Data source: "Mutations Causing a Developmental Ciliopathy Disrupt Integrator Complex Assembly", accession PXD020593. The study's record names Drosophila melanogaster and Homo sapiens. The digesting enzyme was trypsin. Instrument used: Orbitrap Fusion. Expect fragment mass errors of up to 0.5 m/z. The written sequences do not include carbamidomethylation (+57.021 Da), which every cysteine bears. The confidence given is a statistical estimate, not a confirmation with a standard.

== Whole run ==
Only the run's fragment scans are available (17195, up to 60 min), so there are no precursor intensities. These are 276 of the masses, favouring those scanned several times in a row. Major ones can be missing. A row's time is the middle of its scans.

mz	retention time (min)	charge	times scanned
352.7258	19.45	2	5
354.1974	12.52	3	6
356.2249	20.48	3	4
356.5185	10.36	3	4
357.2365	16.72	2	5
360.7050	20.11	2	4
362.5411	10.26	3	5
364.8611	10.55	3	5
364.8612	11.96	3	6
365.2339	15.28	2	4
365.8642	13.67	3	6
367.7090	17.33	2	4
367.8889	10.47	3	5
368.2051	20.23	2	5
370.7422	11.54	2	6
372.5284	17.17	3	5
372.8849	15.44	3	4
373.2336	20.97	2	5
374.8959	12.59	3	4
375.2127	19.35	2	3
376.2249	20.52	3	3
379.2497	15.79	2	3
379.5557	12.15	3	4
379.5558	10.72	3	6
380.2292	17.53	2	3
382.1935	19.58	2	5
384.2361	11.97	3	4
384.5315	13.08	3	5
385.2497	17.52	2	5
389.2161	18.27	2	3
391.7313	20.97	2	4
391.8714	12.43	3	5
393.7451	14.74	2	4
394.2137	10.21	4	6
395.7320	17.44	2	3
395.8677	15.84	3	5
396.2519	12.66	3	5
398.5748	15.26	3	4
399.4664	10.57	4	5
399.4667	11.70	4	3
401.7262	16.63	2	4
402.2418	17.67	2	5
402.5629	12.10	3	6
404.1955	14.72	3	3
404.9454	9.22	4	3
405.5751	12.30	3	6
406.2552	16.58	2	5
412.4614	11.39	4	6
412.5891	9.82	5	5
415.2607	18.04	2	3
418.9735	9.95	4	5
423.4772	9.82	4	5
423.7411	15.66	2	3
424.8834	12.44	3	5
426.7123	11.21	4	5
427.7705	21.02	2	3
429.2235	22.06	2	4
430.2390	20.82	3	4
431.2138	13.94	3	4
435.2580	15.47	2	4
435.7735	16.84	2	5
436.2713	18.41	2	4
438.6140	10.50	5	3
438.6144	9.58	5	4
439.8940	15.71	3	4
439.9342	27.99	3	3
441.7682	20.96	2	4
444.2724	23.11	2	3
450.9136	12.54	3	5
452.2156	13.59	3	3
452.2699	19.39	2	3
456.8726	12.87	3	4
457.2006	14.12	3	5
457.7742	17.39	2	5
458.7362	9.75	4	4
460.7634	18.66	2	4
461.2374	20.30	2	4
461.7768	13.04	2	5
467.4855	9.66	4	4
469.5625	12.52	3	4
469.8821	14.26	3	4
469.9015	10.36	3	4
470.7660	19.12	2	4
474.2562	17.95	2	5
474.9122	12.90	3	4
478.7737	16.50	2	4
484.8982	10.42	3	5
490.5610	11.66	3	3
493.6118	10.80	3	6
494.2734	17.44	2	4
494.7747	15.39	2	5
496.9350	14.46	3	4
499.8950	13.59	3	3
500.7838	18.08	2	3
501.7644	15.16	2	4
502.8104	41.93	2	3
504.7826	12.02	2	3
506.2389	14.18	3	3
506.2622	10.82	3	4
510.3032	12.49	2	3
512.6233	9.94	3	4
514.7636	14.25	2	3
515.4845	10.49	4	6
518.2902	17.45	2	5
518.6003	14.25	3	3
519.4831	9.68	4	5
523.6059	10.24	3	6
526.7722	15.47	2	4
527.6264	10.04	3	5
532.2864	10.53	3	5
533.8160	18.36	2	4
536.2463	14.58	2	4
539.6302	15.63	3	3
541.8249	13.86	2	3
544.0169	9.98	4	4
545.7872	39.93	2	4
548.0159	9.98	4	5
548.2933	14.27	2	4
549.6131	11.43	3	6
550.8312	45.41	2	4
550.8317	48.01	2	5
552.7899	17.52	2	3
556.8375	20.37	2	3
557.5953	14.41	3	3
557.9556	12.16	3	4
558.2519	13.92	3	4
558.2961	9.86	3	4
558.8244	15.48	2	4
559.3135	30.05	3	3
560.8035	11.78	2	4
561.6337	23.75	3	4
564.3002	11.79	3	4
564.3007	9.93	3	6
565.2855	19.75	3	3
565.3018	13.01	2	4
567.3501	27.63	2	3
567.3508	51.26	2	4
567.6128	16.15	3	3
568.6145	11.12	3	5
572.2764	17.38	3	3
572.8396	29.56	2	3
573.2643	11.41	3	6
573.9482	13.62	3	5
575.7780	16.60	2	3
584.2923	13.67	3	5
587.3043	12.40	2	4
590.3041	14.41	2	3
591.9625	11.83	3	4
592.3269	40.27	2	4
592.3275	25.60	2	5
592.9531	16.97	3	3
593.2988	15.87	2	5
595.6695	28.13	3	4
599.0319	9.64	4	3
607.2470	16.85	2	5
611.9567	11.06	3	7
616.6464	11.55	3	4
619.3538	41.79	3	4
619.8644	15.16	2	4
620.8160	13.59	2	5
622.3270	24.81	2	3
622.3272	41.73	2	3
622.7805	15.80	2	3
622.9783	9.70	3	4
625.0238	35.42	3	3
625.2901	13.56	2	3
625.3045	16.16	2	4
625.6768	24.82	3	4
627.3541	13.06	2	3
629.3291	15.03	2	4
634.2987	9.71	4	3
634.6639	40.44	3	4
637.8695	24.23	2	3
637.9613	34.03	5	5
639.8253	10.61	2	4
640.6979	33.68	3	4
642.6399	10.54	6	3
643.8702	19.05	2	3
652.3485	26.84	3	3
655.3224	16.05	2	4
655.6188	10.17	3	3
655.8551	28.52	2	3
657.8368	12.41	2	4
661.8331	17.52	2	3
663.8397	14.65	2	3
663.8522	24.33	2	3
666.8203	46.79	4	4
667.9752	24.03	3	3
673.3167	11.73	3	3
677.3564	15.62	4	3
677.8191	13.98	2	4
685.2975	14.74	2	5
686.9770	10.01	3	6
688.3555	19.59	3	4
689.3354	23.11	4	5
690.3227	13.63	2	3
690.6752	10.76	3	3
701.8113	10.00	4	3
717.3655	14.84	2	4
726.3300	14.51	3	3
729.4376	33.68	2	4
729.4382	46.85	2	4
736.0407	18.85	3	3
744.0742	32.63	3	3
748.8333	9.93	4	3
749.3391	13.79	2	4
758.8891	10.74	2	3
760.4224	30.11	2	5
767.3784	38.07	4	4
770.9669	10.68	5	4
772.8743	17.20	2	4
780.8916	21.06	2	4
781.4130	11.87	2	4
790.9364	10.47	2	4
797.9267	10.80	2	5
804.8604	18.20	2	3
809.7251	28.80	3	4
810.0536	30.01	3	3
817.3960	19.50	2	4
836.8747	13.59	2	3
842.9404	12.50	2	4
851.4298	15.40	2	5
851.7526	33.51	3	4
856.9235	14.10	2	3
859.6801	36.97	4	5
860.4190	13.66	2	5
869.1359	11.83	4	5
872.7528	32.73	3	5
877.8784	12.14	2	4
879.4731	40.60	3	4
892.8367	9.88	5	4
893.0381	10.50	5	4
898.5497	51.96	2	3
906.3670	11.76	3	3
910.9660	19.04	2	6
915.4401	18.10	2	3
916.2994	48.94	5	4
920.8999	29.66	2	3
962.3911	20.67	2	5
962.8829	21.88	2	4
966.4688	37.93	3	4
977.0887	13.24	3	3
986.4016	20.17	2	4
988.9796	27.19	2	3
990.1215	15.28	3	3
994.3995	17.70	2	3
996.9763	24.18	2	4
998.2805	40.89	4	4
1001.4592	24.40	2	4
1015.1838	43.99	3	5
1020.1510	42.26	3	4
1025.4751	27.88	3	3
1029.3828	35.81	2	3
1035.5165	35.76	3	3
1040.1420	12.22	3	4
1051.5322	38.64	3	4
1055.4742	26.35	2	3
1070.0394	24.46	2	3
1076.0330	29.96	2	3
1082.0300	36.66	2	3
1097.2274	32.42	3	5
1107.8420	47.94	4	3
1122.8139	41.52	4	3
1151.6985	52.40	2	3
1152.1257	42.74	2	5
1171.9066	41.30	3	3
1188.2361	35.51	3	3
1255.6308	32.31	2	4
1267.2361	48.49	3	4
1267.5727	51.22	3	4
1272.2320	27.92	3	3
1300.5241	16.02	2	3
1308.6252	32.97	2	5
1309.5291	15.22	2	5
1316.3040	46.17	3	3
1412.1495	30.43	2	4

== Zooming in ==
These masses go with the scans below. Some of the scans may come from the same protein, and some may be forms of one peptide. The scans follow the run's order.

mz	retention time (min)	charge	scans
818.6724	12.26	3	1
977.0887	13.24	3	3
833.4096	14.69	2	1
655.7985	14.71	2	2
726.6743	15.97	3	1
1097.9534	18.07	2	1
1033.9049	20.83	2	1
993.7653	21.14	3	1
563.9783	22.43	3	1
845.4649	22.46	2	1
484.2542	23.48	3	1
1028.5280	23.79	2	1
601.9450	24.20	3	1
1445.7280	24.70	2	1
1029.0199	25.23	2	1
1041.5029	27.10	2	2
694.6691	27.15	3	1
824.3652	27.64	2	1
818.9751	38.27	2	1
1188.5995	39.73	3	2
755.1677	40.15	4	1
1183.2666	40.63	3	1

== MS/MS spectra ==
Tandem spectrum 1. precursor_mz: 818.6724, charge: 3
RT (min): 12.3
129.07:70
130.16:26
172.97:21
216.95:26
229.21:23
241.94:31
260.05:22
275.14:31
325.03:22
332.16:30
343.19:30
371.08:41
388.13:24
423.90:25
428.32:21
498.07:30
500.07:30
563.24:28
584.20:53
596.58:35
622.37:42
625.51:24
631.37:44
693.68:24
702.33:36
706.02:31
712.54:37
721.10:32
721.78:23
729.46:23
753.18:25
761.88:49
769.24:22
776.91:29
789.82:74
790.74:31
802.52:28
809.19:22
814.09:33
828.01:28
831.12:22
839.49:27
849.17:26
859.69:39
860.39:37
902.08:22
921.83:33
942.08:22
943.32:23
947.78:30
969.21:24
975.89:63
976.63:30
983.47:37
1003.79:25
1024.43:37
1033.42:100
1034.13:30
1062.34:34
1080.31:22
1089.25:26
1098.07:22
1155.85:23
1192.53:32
Suggested sequence: DGSEN[Deamidated]GSEVGSNEESDNDDKIQK (weak, 60%) / DGSENGSEVGSN[Deamidated]EESDNDDKIQK (very weak, 10%)
From: REST corepressor (CoRest, Q59E36), if the peptide is right
Peak labels, taking the likeliest candidate:
y1-H2O	129.07
b2	172.97
b3	260.05
y2	275.14
b4-H2O	371.08
y3	388.13
y5	631.37
y14++	789.82
y15++	839.49
y7	860.39
y17++	947.78
y18++	975.89
y19++	1033.42
b20++	1034.13
y9	1062.34
y20++	1098.07

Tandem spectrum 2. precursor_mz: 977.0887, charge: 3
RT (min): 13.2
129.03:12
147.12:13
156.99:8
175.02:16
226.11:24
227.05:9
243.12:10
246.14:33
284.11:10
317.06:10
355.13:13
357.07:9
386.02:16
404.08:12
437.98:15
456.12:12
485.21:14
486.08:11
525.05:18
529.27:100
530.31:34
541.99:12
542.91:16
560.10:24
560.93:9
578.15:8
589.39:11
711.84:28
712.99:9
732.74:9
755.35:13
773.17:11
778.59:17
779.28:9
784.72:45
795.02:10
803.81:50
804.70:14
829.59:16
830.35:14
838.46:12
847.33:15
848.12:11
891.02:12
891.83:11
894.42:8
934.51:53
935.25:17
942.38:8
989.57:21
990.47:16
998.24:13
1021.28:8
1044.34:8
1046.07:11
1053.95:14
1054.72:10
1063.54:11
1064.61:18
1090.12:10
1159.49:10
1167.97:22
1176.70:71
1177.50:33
Suggested sequence: SSNN[Deamidated]SSPQMQSSSPSPASSNHANDPADVK (weak, 45%) / SSN[Deamidated]NSSPQMQSSSPSPASSNHANDPADVK (weak, 40%) / SSNNSSPQMQ[Deamidated]SSSPSPASSNHANDPADVK (very weak, 10%)
From: LD07457p (Ankrd11, Q8T0E7)
Peak labels, taking the likeliest candidate:
y1 or a2	147.12
b2	175.02
y2	246.14
b4	404.08
y5	529.27
y5 isotope	530.31
b6	578.15
y14++	711.84
y15++	755.35
y23+++	784.72
y16++	803.81
y8	829.59
b17++ or y17-H2O++	838.46
y18++	891.02
b9 or y19++	934.51
y23++	1176.70

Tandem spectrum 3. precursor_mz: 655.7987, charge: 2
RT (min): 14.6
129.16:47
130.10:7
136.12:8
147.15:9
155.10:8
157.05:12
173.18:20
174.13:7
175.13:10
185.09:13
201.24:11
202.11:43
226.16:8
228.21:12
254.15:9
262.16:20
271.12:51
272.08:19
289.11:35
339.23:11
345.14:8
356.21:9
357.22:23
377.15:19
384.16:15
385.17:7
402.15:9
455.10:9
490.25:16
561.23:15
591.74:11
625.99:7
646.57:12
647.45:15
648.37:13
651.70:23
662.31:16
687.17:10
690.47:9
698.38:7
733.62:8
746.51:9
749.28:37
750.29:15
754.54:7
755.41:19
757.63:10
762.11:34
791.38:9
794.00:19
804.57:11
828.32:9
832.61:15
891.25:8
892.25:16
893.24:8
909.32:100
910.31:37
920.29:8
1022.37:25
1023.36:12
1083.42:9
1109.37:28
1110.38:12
Suggested sequence: SNSICSTALDDK (very strong, 99%)
From: LD07457p (Ankrd11, Q8T0E7)
Peak labels:
y1-H2O	129.16
y1	147.15
b2-NH3	185.09
b2	202.11
y2	262.16
b3-H2O	271.12
b3	289.11
y3	377.15
b4-H2O	384.16
b4	402.15
y8++	455.10
y4	490.25
y5	561.23
y6	662.31
y7	749.28
y8-H2O	891.25
y8	909.32
y8 isotope	910.31
y9	1022.37
y9 isotope	1023.36
y10	1109.37
y10 isotope	1110.38

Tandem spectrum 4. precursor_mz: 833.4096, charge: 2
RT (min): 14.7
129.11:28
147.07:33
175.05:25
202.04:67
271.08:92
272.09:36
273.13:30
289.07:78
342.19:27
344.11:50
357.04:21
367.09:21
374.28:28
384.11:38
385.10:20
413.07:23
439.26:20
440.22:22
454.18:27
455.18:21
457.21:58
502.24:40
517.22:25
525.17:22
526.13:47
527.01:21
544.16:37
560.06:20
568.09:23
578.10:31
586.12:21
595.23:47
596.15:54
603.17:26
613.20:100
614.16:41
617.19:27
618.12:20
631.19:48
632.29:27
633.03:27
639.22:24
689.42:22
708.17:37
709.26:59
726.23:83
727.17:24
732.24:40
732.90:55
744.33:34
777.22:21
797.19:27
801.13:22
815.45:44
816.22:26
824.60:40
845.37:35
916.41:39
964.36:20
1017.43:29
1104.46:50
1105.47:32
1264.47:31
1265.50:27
Compared with scan 3, this peptide measures about 355.22 Da heavier. Shared peaks include that scan's b2, b3 and y1. Shifted by that mass: that scan's y2 to 617.19 (y5 here), y3 to 732.24 (y6 here), y4 to 845.37 (y7 here), y5 to 916.41 (y8 here), y6 to 1017.43 (y9 here).
Suggested sequence: SNSICSTALDDKNIK (very strong, 99%)
From: LD07457p (Ankrd11, Q8T0E7)
Peak labels:
y1-H2O	129.11
y1	147.07
b2	202.04
b3-H2O	271.08
b3	289.07
y3-NH3	357.04
y3	374.28
b4-H2O	384.11
y4	502.24
b5-H2O	544.16
y5	617.19
b6-H2O	631.19
y11++	633.03
y12++	689.42
y6	732.24
y13++	732.90
prec-H2O++	824.60
y7	845.37
y8	916.41
y9	1017.43
y10	1104.46
y10 isotope	1105.47
y11	1264.47
y11 isotope	1265.50

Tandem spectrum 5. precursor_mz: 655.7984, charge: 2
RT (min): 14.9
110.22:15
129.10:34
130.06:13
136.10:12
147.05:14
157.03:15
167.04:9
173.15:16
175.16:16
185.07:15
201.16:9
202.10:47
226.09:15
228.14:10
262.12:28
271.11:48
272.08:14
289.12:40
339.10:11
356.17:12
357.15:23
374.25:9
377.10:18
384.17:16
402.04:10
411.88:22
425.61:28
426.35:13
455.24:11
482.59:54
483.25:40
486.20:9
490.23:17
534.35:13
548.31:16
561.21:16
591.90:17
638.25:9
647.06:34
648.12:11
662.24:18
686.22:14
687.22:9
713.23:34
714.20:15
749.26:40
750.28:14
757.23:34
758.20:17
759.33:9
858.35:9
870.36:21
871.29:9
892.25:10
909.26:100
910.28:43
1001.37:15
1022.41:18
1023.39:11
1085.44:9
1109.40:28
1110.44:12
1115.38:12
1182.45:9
The same precursor as scan 3 and at about the same time. The peaks in common include that scan's y4, y5, y6, y7, y8, y8++, y9 and y10.
Suggested sequence: SNSICSTALDDK (very strong, 99%)
From: LD07457p (Ankrd11, Q8T0E7)
Peak labels:
y1-H2O	129.10
y1	147.05
b2-NH3	185.07
b2	202.10
y2	262.12
b3-H2O	271.11
b3	289.12
y3	377.10
b4-H2O	384.17
b4	402.04
y8++	455.24
y4	490.23
y5	561.21
prec-H2O++	647.06
y6	662.24
y7	749.26
y8	909.26
y8 isotope	910.28
y9	1022.41
y9 isotope	1023.39
y10	1109.40
y10 isotope	1110.44

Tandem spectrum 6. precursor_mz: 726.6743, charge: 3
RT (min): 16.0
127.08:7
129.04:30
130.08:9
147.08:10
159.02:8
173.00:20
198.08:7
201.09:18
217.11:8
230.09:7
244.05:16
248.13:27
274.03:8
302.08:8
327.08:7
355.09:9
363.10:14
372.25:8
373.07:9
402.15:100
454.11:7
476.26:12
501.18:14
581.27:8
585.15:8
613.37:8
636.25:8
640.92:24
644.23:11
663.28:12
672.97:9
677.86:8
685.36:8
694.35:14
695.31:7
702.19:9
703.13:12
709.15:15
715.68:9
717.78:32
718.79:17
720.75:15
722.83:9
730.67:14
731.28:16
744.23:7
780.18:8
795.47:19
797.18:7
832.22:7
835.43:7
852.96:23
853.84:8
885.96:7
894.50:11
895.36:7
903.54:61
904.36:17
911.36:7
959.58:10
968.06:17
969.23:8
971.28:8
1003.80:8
Suggested sequence: GDAETDEGSLNEKQEVLDTK (very strong, 99%)
From: LD07457p (Ankrd11, Q8T0E7)
Peak labels:
y1-H2O	129.04
y1	147.08
b2	173.00
y2-H2O	230.09
b3	244.05
y2	248.13
b4-H2O	355.09
y3	363.10
b4	373.07
y10+++	402.15
y4	476.26
prec-H2O+++	720.75
y13++	731.28
y14++	795.47
y15++	852.96
y16-H2O++	894.50
y16++	903.54
y17++	968.06

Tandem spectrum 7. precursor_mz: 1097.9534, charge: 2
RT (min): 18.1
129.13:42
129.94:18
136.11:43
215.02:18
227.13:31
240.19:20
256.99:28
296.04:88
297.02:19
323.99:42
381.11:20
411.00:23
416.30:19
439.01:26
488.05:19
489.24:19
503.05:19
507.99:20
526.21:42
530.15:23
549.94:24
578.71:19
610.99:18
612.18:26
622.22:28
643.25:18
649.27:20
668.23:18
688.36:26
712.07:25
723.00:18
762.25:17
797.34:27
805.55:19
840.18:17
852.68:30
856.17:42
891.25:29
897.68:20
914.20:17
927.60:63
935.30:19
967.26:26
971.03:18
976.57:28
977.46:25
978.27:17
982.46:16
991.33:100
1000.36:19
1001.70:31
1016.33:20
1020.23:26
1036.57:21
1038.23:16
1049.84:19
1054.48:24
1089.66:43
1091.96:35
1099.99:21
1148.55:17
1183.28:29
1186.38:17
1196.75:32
Suggested sequence: CYSDIEEDYEESGEDVKK (very strong, 99%)
From: LD07457p (Ankrd11, Q8T0E7)
Peak labels:
Imm-Y	136.11
y2-H2O	256.99
a2	296.04
b2	323.99
b3	411.00
y4	489.24
b4-H2O	507.99
b4	526.21
a5	610.99
y7	762.25
y8	891.25
y9	1020.23
prec-NH3++	1089.66
y10	1183.28

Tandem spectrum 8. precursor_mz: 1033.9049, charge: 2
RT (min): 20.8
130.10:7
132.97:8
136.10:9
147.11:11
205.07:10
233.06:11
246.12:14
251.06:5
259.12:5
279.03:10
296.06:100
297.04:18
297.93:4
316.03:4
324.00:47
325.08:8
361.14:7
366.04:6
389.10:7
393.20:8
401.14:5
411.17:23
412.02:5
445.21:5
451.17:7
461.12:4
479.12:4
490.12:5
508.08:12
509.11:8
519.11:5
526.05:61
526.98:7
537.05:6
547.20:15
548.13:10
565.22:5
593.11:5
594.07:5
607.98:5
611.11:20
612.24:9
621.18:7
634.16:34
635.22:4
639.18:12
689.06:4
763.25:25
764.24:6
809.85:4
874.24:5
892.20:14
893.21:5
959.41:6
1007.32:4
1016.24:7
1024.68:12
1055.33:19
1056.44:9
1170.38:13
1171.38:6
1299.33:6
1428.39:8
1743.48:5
Compared with scan 7, this peptide measures about 128.10 Da lighter. The peaks in common include that scan's b2, b3 and b4. Shifted by that mass: scan 7's y4 to 361.14 (y3 here), y7 to 634.16 (y6 here), y8 to 763.25 (y7 here), y9 to 892.20 (y8 here), y10 to 1055.33 (y9 here).
Suggested sequence: CYSDIEEDYEESGEDVK (very strong, 99%)
From: LD07457p (Ankrd11, Q8T0E7)
Peak labels:
y1-NH3	130.10
a1	132.97
Imm-Y	136.10
y1	147.11
y2	246.12
a2	296.06
b2	324.00
y3	361.14
b3	411.17
b3 isotope	412.02
y4	490.12
b4-H2O	508.08
y9-H2O++	519.11
b4	526.05
b4 isotope	526.98
y5	547.20
a5	611.11
b5-H2O	621.18
y6	634.16
y6 isotope	635.22
b5	639.18
y7	763.25
y7 isotope	764.24
y8-H2O	874.24
y8	892.20
y8 isotope	893.21
prec-H2O++	1024.68
y9	1055.33
y9 isotope	1056.44
y10	1170.38
y10 isotope	1171.38
y11	1299.33
y12	1428.39
y15	1743.48

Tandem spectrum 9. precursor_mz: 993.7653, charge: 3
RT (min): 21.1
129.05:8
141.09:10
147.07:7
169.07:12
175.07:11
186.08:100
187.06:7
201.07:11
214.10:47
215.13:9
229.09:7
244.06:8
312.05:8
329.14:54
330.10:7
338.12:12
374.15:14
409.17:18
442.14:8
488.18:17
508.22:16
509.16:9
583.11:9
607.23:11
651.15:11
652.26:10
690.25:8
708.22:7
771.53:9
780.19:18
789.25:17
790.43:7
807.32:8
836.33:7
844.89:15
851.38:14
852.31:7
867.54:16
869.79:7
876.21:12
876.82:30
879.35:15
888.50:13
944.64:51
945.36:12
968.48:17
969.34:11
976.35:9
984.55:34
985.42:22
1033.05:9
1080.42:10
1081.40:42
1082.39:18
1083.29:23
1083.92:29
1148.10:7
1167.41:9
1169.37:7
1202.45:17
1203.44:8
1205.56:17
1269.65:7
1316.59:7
Suggested sequence: NVDIENETECSDDYKSNDSLYNGGLK (very strong, 99%)
From: LD07457p (Ankrd11, Q8T0E7)
Peak labels:
y1-H2O	129.05
y1	147.07
a2	186.08
b2	214.10
b3-NH3	312.05
b3	329.14
y4	374.15
b4	442.14
y5	488.18
y6	651.15
y15++	844.89
y8	851.38
y8 isotope	852.31
y16-H2O++	879.35
y16++	888.50
y17++	968.48
y18++	1033.05
y10	1080.42
y19++	1083.92
y20++	1148.10
y11	1167.41
y22++	1269.65

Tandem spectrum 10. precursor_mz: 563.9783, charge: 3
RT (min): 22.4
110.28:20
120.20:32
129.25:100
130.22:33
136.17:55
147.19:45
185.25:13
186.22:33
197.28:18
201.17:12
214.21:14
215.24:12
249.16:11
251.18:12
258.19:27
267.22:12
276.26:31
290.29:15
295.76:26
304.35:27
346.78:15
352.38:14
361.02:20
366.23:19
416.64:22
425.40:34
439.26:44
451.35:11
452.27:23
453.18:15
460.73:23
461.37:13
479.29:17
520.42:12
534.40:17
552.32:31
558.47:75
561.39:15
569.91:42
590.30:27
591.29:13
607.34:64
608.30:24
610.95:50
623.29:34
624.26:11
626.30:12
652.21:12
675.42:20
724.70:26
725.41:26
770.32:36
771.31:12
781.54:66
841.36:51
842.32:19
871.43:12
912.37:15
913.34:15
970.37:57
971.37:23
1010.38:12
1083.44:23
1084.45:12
Suggested sequence: KLVEHLEAFALYEK (very strong, 99%)
From: LD24714p (Prp40, Q9VQK5)
Peak labels:
Imm-H	110.28
Imm-F	120.20
Imm-Y	136.17
y1	147.19
a2	214.21
y2-H2O	258.19
y2	276.26
b5++	304.35
b6++	361.02
b7++	425.40
y3	439.26
b8++	460.73
y4	552.32
b10++	569.91
b5-NH3	590.30
b5-NH3 isotope	591.29
b5	607.34
b5 isotope	608.30
y10++	610.95
y5	623.29
y5 isotope	624.26
b11++	626.30
y11++	675.42
y6	770.32
y6 isotope	771.31
y13++	781.54
y7	841.36
y7 isotope	842.32
y8	970.37
y8 isotope	971.37
y9	1083.44
y9 isotope	1084.45

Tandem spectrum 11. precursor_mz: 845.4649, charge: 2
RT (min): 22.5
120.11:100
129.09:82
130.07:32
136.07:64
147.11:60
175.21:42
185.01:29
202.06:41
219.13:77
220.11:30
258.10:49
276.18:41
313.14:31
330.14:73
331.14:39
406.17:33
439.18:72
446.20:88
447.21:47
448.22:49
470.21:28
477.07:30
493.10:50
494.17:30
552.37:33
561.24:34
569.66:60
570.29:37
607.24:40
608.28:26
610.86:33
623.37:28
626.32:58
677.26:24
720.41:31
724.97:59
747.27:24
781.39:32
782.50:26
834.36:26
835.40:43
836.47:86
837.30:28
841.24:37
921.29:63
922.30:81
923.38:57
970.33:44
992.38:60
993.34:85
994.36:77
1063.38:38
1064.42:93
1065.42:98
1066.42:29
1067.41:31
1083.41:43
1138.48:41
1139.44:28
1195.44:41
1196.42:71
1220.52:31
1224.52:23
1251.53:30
Same neutral mass as scan 10, at another charge and at about the same time. Shared peaks include scan 10's y3, y4, y5, y7, y8, y9, y10++ and y13++.
Suggested sequence: KLVEHLEAFALYEK (very strong, 99%)
From: LD24714p (Prp40, Q9VQK5)
Peak labels:
Imm-F	120.11
y1-H2O	129.09
Imm-Y	136.07
y1	147.11
y2	276.18
a3	313.14
y3	439.18
b4	470.21
y8-H2O++	477.07
y4	552.37
b5	607.24
y10++	610.86
y5	623.37
b6	720.41
y12++	724.97
y13++	781.39
prec-H2O++	836.47
y7	841.24
y8	970.33
b9	1067.41
y9	1083.41
b10	1138.48
b10 isotope	1139.44
y10	1220.52
b11	1251.53

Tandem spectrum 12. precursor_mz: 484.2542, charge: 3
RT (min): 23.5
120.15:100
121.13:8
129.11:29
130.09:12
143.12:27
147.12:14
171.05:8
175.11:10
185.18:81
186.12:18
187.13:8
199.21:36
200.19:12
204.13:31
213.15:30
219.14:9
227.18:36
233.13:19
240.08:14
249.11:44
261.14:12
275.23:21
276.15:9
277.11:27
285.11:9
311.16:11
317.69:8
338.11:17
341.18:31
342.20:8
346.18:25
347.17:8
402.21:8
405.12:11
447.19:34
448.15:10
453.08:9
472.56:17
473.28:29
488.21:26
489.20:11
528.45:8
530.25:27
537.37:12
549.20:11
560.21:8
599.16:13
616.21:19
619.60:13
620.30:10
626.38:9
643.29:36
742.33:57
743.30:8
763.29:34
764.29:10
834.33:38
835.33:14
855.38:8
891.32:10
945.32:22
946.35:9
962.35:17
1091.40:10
Suggested sequence: VLFEQAFQFHGK (very strong, 99%)
From: REST corepressor (CoRest, Q59E36)
Peak labels:
Imm-F	120.15
y1	147.12
y3++	171.05
a2	185.18
y2	204.13
b2	213.15
y3	341.18
y4	488.21
y9-H2O++	537.37
y5	616.21
y6	763.29
y6 isotope	764.29
y7	834.33
y8	962.35
y9	1091.40

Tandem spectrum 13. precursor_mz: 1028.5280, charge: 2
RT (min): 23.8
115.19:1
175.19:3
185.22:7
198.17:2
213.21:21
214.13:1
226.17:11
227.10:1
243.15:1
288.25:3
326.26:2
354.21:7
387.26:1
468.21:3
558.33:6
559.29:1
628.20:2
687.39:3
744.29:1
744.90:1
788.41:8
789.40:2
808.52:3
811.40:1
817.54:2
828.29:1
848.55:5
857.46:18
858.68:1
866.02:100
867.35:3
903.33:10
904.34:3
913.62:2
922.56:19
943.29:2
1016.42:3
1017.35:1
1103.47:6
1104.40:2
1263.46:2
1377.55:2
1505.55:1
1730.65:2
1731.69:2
Suggested sequence: IVIPQQNCSIDTEGNVLR (very strong, 99%)
From: LD07457p (Ankrd11, Q8T0E7)
Peak labels:
y1	175.19
a2	185.22
b2	213.21
y2	288.25
b3	326.26
y3	387.26
y5	558.33
y5 isotope	559.29
y6	687.39
y7	788.41
y7 isotope	789.40
y14-H2O++	808.52
y14++	817.54
y15++	866.02
y8	903.33
y8 isotope	904.34
y16++	922.56
y9	1016.42
y9 isotope	1017.35
y10	1103.47
y10 isotope	1104.40
y15	1730.65
y15 isotope	1731.69

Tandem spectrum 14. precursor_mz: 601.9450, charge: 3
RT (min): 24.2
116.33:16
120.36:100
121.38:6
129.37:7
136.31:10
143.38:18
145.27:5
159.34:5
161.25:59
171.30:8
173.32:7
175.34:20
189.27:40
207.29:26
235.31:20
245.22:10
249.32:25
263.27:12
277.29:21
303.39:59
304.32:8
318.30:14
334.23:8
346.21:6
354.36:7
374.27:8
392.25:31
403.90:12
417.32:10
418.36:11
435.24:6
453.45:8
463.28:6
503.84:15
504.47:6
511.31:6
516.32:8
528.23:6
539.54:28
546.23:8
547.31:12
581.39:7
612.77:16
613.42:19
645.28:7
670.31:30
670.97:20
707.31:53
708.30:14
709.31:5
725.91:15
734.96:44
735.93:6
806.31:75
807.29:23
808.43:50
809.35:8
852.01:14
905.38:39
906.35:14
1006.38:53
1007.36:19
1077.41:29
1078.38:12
Suggested sequence: TSFEDFATVVCEDKR (very strong, 99%)
From: LD24714p (Prp40, Q9VQK5)
Peak labels:
Imm-F	120.36
a2	161.25
b2	189.27
y2	303.39
y6++	403.90
y3	418.36
y7++	453.45
y8++	503.84
y9++ or y13+++	539.54
y4	547.31
y10++	612.77
y11++	670.31
y5	707.31
y5 isotope	708.30
y12-H2O++	725.91
y12++	734.96
y6	806.31
y6 isotope	807.29
y13++	808.43
y14++	852.01
y7	905.38
y7 isotope	906.35
y8	1006.38
y8 isotope	1007.36
y9	1077.41
y9 isotope	1078.38

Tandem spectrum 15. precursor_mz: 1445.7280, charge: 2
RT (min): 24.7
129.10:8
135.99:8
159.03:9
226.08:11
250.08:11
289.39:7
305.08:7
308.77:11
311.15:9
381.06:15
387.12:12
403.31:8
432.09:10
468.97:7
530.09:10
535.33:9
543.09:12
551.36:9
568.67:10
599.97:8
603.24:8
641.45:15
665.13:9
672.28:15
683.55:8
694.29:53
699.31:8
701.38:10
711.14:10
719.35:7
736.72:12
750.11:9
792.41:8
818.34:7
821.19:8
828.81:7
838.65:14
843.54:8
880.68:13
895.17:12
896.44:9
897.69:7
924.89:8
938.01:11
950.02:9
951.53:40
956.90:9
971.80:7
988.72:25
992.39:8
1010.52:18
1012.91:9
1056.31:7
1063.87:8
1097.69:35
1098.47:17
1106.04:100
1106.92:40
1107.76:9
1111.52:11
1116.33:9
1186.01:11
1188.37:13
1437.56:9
Suggested sequence: KLENEIKNEWLEANVSVAEPYESAK (weak, 60%)
From: LD24714p (Prp40, Q9VQK5), if the peptide is right
Peak labels:
y1-H2O	129.10
Imm-Y	135.99
Imm-W	159.03
y3	305.08
y6	694.29
a6	699.31
b7-NH3	838.65
b8-H2O	951.53

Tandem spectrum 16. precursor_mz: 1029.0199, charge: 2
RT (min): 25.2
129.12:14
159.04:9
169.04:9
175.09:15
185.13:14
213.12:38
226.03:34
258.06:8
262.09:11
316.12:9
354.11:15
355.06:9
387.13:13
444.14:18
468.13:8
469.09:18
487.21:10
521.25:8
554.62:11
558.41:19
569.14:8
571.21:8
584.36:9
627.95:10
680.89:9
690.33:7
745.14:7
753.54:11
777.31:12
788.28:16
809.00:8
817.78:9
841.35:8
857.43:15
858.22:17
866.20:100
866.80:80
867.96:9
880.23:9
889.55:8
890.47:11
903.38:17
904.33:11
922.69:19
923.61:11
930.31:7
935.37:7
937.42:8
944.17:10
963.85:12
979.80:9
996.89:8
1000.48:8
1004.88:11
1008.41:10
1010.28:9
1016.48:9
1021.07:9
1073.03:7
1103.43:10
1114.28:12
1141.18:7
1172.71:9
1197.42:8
Suggested sequence: IVIPQ[Deamidated]QNCSIDTEGNVLR (very weak, 35%) / IVIPQQN[Deamidated]CSIDTEGNVLR (very weak, 30%) / IVIPQQ[Deamidated]NCSIDTEGNVLR (very weak, 25%)
From: LD07457p (Ankrd11, Q8T0E7)
Peak labels, taking the likeliest candidate:
y1	175.09
a2	185.13
b2	213.12
y3	387.13
y5	558.41
y13++	753.54
b7-NH3	777.31
y7	788.28
y14++	817.78
y15++	866.20
y8	903.38
y8 isotope	904.33
b8-NH3	937.42
y9	1016.48
y10	1103.43

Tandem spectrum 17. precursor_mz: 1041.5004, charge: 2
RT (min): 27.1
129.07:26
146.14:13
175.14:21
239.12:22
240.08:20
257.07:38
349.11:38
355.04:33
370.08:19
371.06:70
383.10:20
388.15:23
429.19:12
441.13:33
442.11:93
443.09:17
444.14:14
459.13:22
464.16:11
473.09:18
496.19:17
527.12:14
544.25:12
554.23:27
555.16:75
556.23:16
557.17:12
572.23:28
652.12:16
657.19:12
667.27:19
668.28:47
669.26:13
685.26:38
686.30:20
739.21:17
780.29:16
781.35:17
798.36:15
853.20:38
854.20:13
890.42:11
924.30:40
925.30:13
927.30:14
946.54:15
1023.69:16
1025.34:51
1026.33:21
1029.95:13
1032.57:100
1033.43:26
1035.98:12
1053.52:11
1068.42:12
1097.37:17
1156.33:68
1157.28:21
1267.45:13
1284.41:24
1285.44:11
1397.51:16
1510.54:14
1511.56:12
Suggested sequence: QQMALLIQMTANSSTDSSR (very strong, 99%)
From: LD07457p (Ankrd11, Q8T0E7)
Peak labels:
y1	175.14
b2-H2O	239.12
b2	257.07
y3	349.11
b3-H2O	370.08
b3-NH3	371.06
b3	388.15
b4-H2O	441.13
b4-NH3	442.11
b4-NH3 isotope	443.09
b4	459.13
y4	464.16
a5	544.25
b5-H2O	554.23
b5-NH3	555.16
b5-NH3 isotope	556.23
b5	572.23
y6	652.12
b6-H2O	667.27
b6-NH3	668.28
b6-NH3 isotope	669.26
b6	685.26
b6 isotope	686.30
y7	739.21
b7-H2O	780.29
b7-NH3	781.35
b7	798.36
y8	853.20
y8 isotope	854.20
y9	924.30
y9 isotope	925.30
y10	1025.34
y10 isotope	1026.33
prec-H2O++	1032.57
y11	1156.33
y11 isotope	1157.28
y12-NH3	1267.45
y12	1284.41
y12 isotope	1285.44
y13	1397.51
y14	1510.54
y14 isotope	1511.56

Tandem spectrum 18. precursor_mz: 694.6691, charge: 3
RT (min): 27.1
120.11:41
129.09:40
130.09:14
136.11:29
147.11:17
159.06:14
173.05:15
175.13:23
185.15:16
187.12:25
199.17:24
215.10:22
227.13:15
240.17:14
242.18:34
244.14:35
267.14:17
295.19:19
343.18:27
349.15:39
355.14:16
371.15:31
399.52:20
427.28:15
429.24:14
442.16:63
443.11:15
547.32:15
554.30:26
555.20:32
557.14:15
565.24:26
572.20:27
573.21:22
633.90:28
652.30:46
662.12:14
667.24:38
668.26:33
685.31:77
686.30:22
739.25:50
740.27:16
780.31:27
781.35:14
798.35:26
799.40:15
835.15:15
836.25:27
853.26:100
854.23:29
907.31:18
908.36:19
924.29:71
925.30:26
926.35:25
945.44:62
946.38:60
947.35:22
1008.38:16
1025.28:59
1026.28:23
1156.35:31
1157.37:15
Same neutral mass as scan 17, at another charge and at about the same time. Recurring here: scan 17's b7, y3, y6, y7, y8, y9, y10 and y11.
Suggested sequence: QQMALLIQMTANSSTDSSR (very strong, 99%)
From: LD07457p (Ankrd11, Q8T0E7)
Peak labels:
b2++	129.09
y1 or y3++	175.13
y3	349.15
y8++	427.28
b5-H2O	554.30
b5-NH3	555.20
y5	565.24
b5	572.20
y6	652.30
b6-H2O	667.24
b6	685.31
b6 isotope	686.30
y7	739.25
y7 isotope	740.27
b7-H2O	780.31
b7	798.35
b7 isotope	799.40
y8-NH3	836.25
y8	853.26
y8 isotope	854.23
y9-NH3	907.31
b8-H2O	908.36
y9	924.29
y9 isotope	925.30
b18-H2O++	945.44
y10-NH3	1008.38
y10	1025.28
y10 isotope	1026.28
y11	1156.35
y11 isotope	1157.37

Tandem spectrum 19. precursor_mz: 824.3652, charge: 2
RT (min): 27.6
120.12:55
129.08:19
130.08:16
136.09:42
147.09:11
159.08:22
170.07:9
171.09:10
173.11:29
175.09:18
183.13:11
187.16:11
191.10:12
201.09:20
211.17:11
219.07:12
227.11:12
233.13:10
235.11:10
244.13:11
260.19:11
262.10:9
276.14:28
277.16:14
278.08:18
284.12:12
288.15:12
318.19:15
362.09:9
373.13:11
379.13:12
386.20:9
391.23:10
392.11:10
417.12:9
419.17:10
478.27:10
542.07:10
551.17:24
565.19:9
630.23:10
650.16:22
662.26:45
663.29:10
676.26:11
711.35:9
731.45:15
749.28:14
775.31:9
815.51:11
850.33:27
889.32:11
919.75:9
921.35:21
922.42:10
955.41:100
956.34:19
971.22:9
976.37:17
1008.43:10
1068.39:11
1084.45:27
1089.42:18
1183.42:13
Against scan 14, the neutral mass is about 156.10 Da lighter. Moved by the same mass: that scan's y2 to 147.09 (y1 here), y3 to 262.10 (y2 here), y4 to 391.23 (y3 here), y5 to 551.17 (y4 here), y6 to 650.16 (y5 here).
Suggested sequence: TSFEDFATVVCEDK (very strong, 99%)
From: LD24714p (Prp40, Q9VQK5)
Peak labels:
Imm-F	120.12
y1-H2O	129.08
y1	147.09
b2-H2O	171.09
y2	262.10
y3-H2O	373.13
y3	391.23
y4	551.17
y5	650.16
y6	749.28
prec-H2O++	815.51
y7	850.33
y8	921.35
y8 isotope	922.42
y9	1068.39
y10	1183.42

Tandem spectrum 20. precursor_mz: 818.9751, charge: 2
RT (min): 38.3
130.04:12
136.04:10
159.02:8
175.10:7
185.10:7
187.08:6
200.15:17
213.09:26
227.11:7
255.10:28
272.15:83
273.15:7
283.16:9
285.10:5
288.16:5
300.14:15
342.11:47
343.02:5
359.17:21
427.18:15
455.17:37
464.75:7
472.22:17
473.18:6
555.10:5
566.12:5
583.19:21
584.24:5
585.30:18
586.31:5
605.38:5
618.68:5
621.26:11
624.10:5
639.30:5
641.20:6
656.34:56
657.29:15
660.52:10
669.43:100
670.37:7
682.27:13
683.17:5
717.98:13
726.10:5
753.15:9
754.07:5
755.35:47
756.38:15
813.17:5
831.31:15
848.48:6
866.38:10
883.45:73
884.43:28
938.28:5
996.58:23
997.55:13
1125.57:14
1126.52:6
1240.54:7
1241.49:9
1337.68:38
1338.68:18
Suggested sequence: WLPDEIQVALLAIR (very strong, 99%)
From: REST corepressor (CoRest, Q59E36)
Peak labels:
y1	175.10
a2	272.15
y2	288.16
b2	300.14
y3-NH3	342.11
y3	359.17
y4-NH3	455.17
y4	472.22
y4 isotope	473.18
y5	585.30
y5 isotope	586.31
y11++	621.26
y6-NH3	639.30
b5	641.20
y6	656.34
y6 isotope	657.29
y12-H2O++	660.52
y12++	669.43
y7	755.35
y7 isotope	756.38
y8-NH3	866.38
y8	883.45
y8 isotope	884.43
y9	996.58
y9 isotope	997.55
y10	1125.57
y10 isotope	1126.52
y11	1240.54
y12	1337.68
y12 isotope	1338.68

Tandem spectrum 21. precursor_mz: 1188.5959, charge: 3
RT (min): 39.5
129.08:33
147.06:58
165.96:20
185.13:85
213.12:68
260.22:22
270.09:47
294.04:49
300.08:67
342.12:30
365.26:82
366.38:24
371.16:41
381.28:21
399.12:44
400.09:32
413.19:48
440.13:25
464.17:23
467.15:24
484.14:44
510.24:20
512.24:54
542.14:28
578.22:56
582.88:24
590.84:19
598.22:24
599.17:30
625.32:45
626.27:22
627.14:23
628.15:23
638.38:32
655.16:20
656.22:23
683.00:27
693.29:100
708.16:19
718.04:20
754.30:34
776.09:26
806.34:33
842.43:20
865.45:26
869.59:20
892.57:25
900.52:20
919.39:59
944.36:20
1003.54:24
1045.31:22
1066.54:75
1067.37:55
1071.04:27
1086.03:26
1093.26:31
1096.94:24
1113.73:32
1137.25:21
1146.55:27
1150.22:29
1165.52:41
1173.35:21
Suggested sequence: VLGELLESMTSINHATTWSEAQVM[Oxidation]LLDNVAFK (very strong, 98%)
From: LD24714p (Prp40, Q9VQK5)
Peak labels:
y1-H2O	129.08
y1	147.06
a2	185.13
b2	213.12
b3	270.09
y2	294.04
y3	365.26
y3 isotope	366.38
b4	399.12
y4	464.17
b5	512.24
y5	578.22
b6	625.32
b6 isotope	626.27
y12++	683.00
y6	693.29
b7	754.30
y7	806.34
y8	919.39
y9	1066.54
y9 isotope	1067.37
y20++	1146.55
y10	1165.52

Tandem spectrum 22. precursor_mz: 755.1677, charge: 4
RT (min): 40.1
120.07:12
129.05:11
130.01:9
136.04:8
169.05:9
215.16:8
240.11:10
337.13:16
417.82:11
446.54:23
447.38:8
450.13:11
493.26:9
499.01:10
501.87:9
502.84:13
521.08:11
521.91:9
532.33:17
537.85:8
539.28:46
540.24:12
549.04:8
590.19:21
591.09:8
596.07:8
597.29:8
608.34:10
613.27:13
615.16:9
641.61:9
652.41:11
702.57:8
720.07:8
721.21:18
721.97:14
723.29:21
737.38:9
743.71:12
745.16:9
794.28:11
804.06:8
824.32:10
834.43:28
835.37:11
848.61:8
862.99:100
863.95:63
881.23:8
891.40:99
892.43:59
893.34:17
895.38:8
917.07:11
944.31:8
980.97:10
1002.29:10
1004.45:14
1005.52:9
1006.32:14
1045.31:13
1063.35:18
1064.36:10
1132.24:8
Suggested sequence: AVAAM[Oxidation]TSSSLAGMVPPAALASILPAALPVAPR (strong, 85%)
From: LD24714p (Prp40, Q9VQK5)
Peak labels:
y10++	502.84
y5	539.28
y5 isotope	540.24
y6	652.41
y7	723.29
y8 or a9	794.28
y18++	862.99
y9	891.40
y9 isotope	892.43
y10	1004.45
y10 isotope	1005.52
b11	1006.32
b12	1063.35
b12 isotope	1064.36

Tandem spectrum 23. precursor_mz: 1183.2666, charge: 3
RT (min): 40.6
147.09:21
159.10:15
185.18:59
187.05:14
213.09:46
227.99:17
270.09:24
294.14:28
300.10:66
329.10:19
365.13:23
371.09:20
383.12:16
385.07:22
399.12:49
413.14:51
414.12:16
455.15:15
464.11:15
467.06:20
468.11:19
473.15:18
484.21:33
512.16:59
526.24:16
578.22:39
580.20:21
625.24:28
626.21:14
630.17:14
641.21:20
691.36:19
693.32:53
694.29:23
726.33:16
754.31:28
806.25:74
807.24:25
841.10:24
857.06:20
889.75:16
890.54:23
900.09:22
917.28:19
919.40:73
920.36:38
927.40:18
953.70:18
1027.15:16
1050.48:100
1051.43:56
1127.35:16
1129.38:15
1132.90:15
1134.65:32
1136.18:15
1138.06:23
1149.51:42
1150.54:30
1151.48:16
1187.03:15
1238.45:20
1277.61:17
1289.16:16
Against scan 21, the neutral mass is about 15.99 Da lighter. Shared peaks include scan 21's y1, y2, y3, y4, y5, y6, y7 and y8. Moved by the same mass, divided by the ion's charge: scan 21's y9 to 1050.48, y10 to 1149.51, y20++ to 1138.06.
Suggested sequence: VLGELLESMTSINHATTWSEAQVMLLDNVAFK (very strong, 99%)
From: LD24714p (Prp40, Q9VQK5)
Peak labels:
y1	147.09
Imm-W	159.10
a2	185.18
b2	213.09
b3	270.09
y2	294.14
y3	365.13
a4	371.09
b4	399.12
y4	464.11
a5	484.21
b5	512.16
y5	578.22
b6	625.24
b6 isotope	626.21
y6	693.32
y6 isotope	694.29
a7	726.33
b7	754.31
y7	806.25
y7 isotope	807.24
b17-H2O++	890.54
y8	919.40
y8 isotope	920.36
y9	1050.48
y9 isotope	1051.43
b21++	1136.18
y20++	1138.06
y10	1149.51
y10 isotope	1150.54
y22++	1238.45
y11	1277.61

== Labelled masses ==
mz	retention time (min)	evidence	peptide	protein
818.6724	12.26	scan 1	DGSEN[Deamidated]GSEVGSNEESDNDDKIQK (uncertain)	CoRest, if the peptide is right
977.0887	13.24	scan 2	SSNN[Deamidated]SSPQMQSSSPSPASSNHANDPADVK (site uncertain)	Ankrd11
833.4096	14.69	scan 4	SNSICSTALDDKNIK	Ankrd11
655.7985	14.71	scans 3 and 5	SNSICSTALDDK	Ankrd11
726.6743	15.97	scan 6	GDAETDEGSLNEKQEVLDTK	Ankrd11
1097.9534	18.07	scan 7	CYSDIEEDYEESGEDVKK	Ankrd11
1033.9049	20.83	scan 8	CYSDIEEDYEESGEDVK	Ankrd11
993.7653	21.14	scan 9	NVDIENETECSDDYKSNDSLYNGGLK	Ankrd11
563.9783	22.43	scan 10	KLVEHLEAFALYEK	Prp40
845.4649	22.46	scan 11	KLVEHLEAFALYEK	Prp40
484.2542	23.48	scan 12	VLFEQAFQFHGK	CoRest
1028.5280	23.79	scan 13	IVIPQQNCSIDTEGNVLR	Ankrd11
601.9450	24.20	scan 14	TSFEDFATVVCEDKR	Prp40
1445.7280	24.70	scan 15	KLENEIKNEWLEANVSVAEPYESAK (uncertain)	Prp40, if the peptide is right
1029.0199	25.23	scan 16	IVIPQ[Deamidated]QNCSIDTEGNVLR (site uncertain)	Ankrd11
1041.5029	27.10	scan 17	QQMALLIQMTANSSTDSSR	Ankrd11
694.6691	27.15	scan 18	QQMALLIQMTANSSTDSSR	Ankrd11
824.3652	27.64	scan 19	TSFEDFATVVCEDK	Prp40
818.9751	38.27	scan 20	WLPDEIQVALLAIR	CoRest
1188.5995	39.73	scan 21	VLGELLESMTSINHATTWSEAQVM[Oxidation]LLDNVAFK	Prp40
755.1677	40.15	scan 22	AVAAM[Oxidation]TSSSLAGMVPPAALASILPAALPVAPR	Prp40
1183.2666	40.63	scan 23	VLGELLESMTSINHATTWSEAQVMLLDNVAFK	Prp40

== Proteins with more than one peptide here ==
- Scans 2, 3, 4, 5, 6, 7, 8, 9, 13, 16, 17 and 18: 9 peptides of LD07457p (Ankrd11, Q8T0E7). These scans cover residues 30-48, 59-78, 106-123, 179-204, 210-227, 268-282 and 307-335 of its 640 residues.
- Scans 10, 11, 14, 19, 21, 22 and 23: 5 peptides of LD24714p (Prp40, Q9VQK5). These scans cover residues 143-174, 369-400, 530-544 and 606-619 of its 806 residues. Scan 15 may belong here too.
- Scans 12 and 20: 2 peptides of REST corepressor (CoRest, Q59E36). These scans cover residues 187-198 and 307-320 of its 590 residues. Scan 1 may belong here too.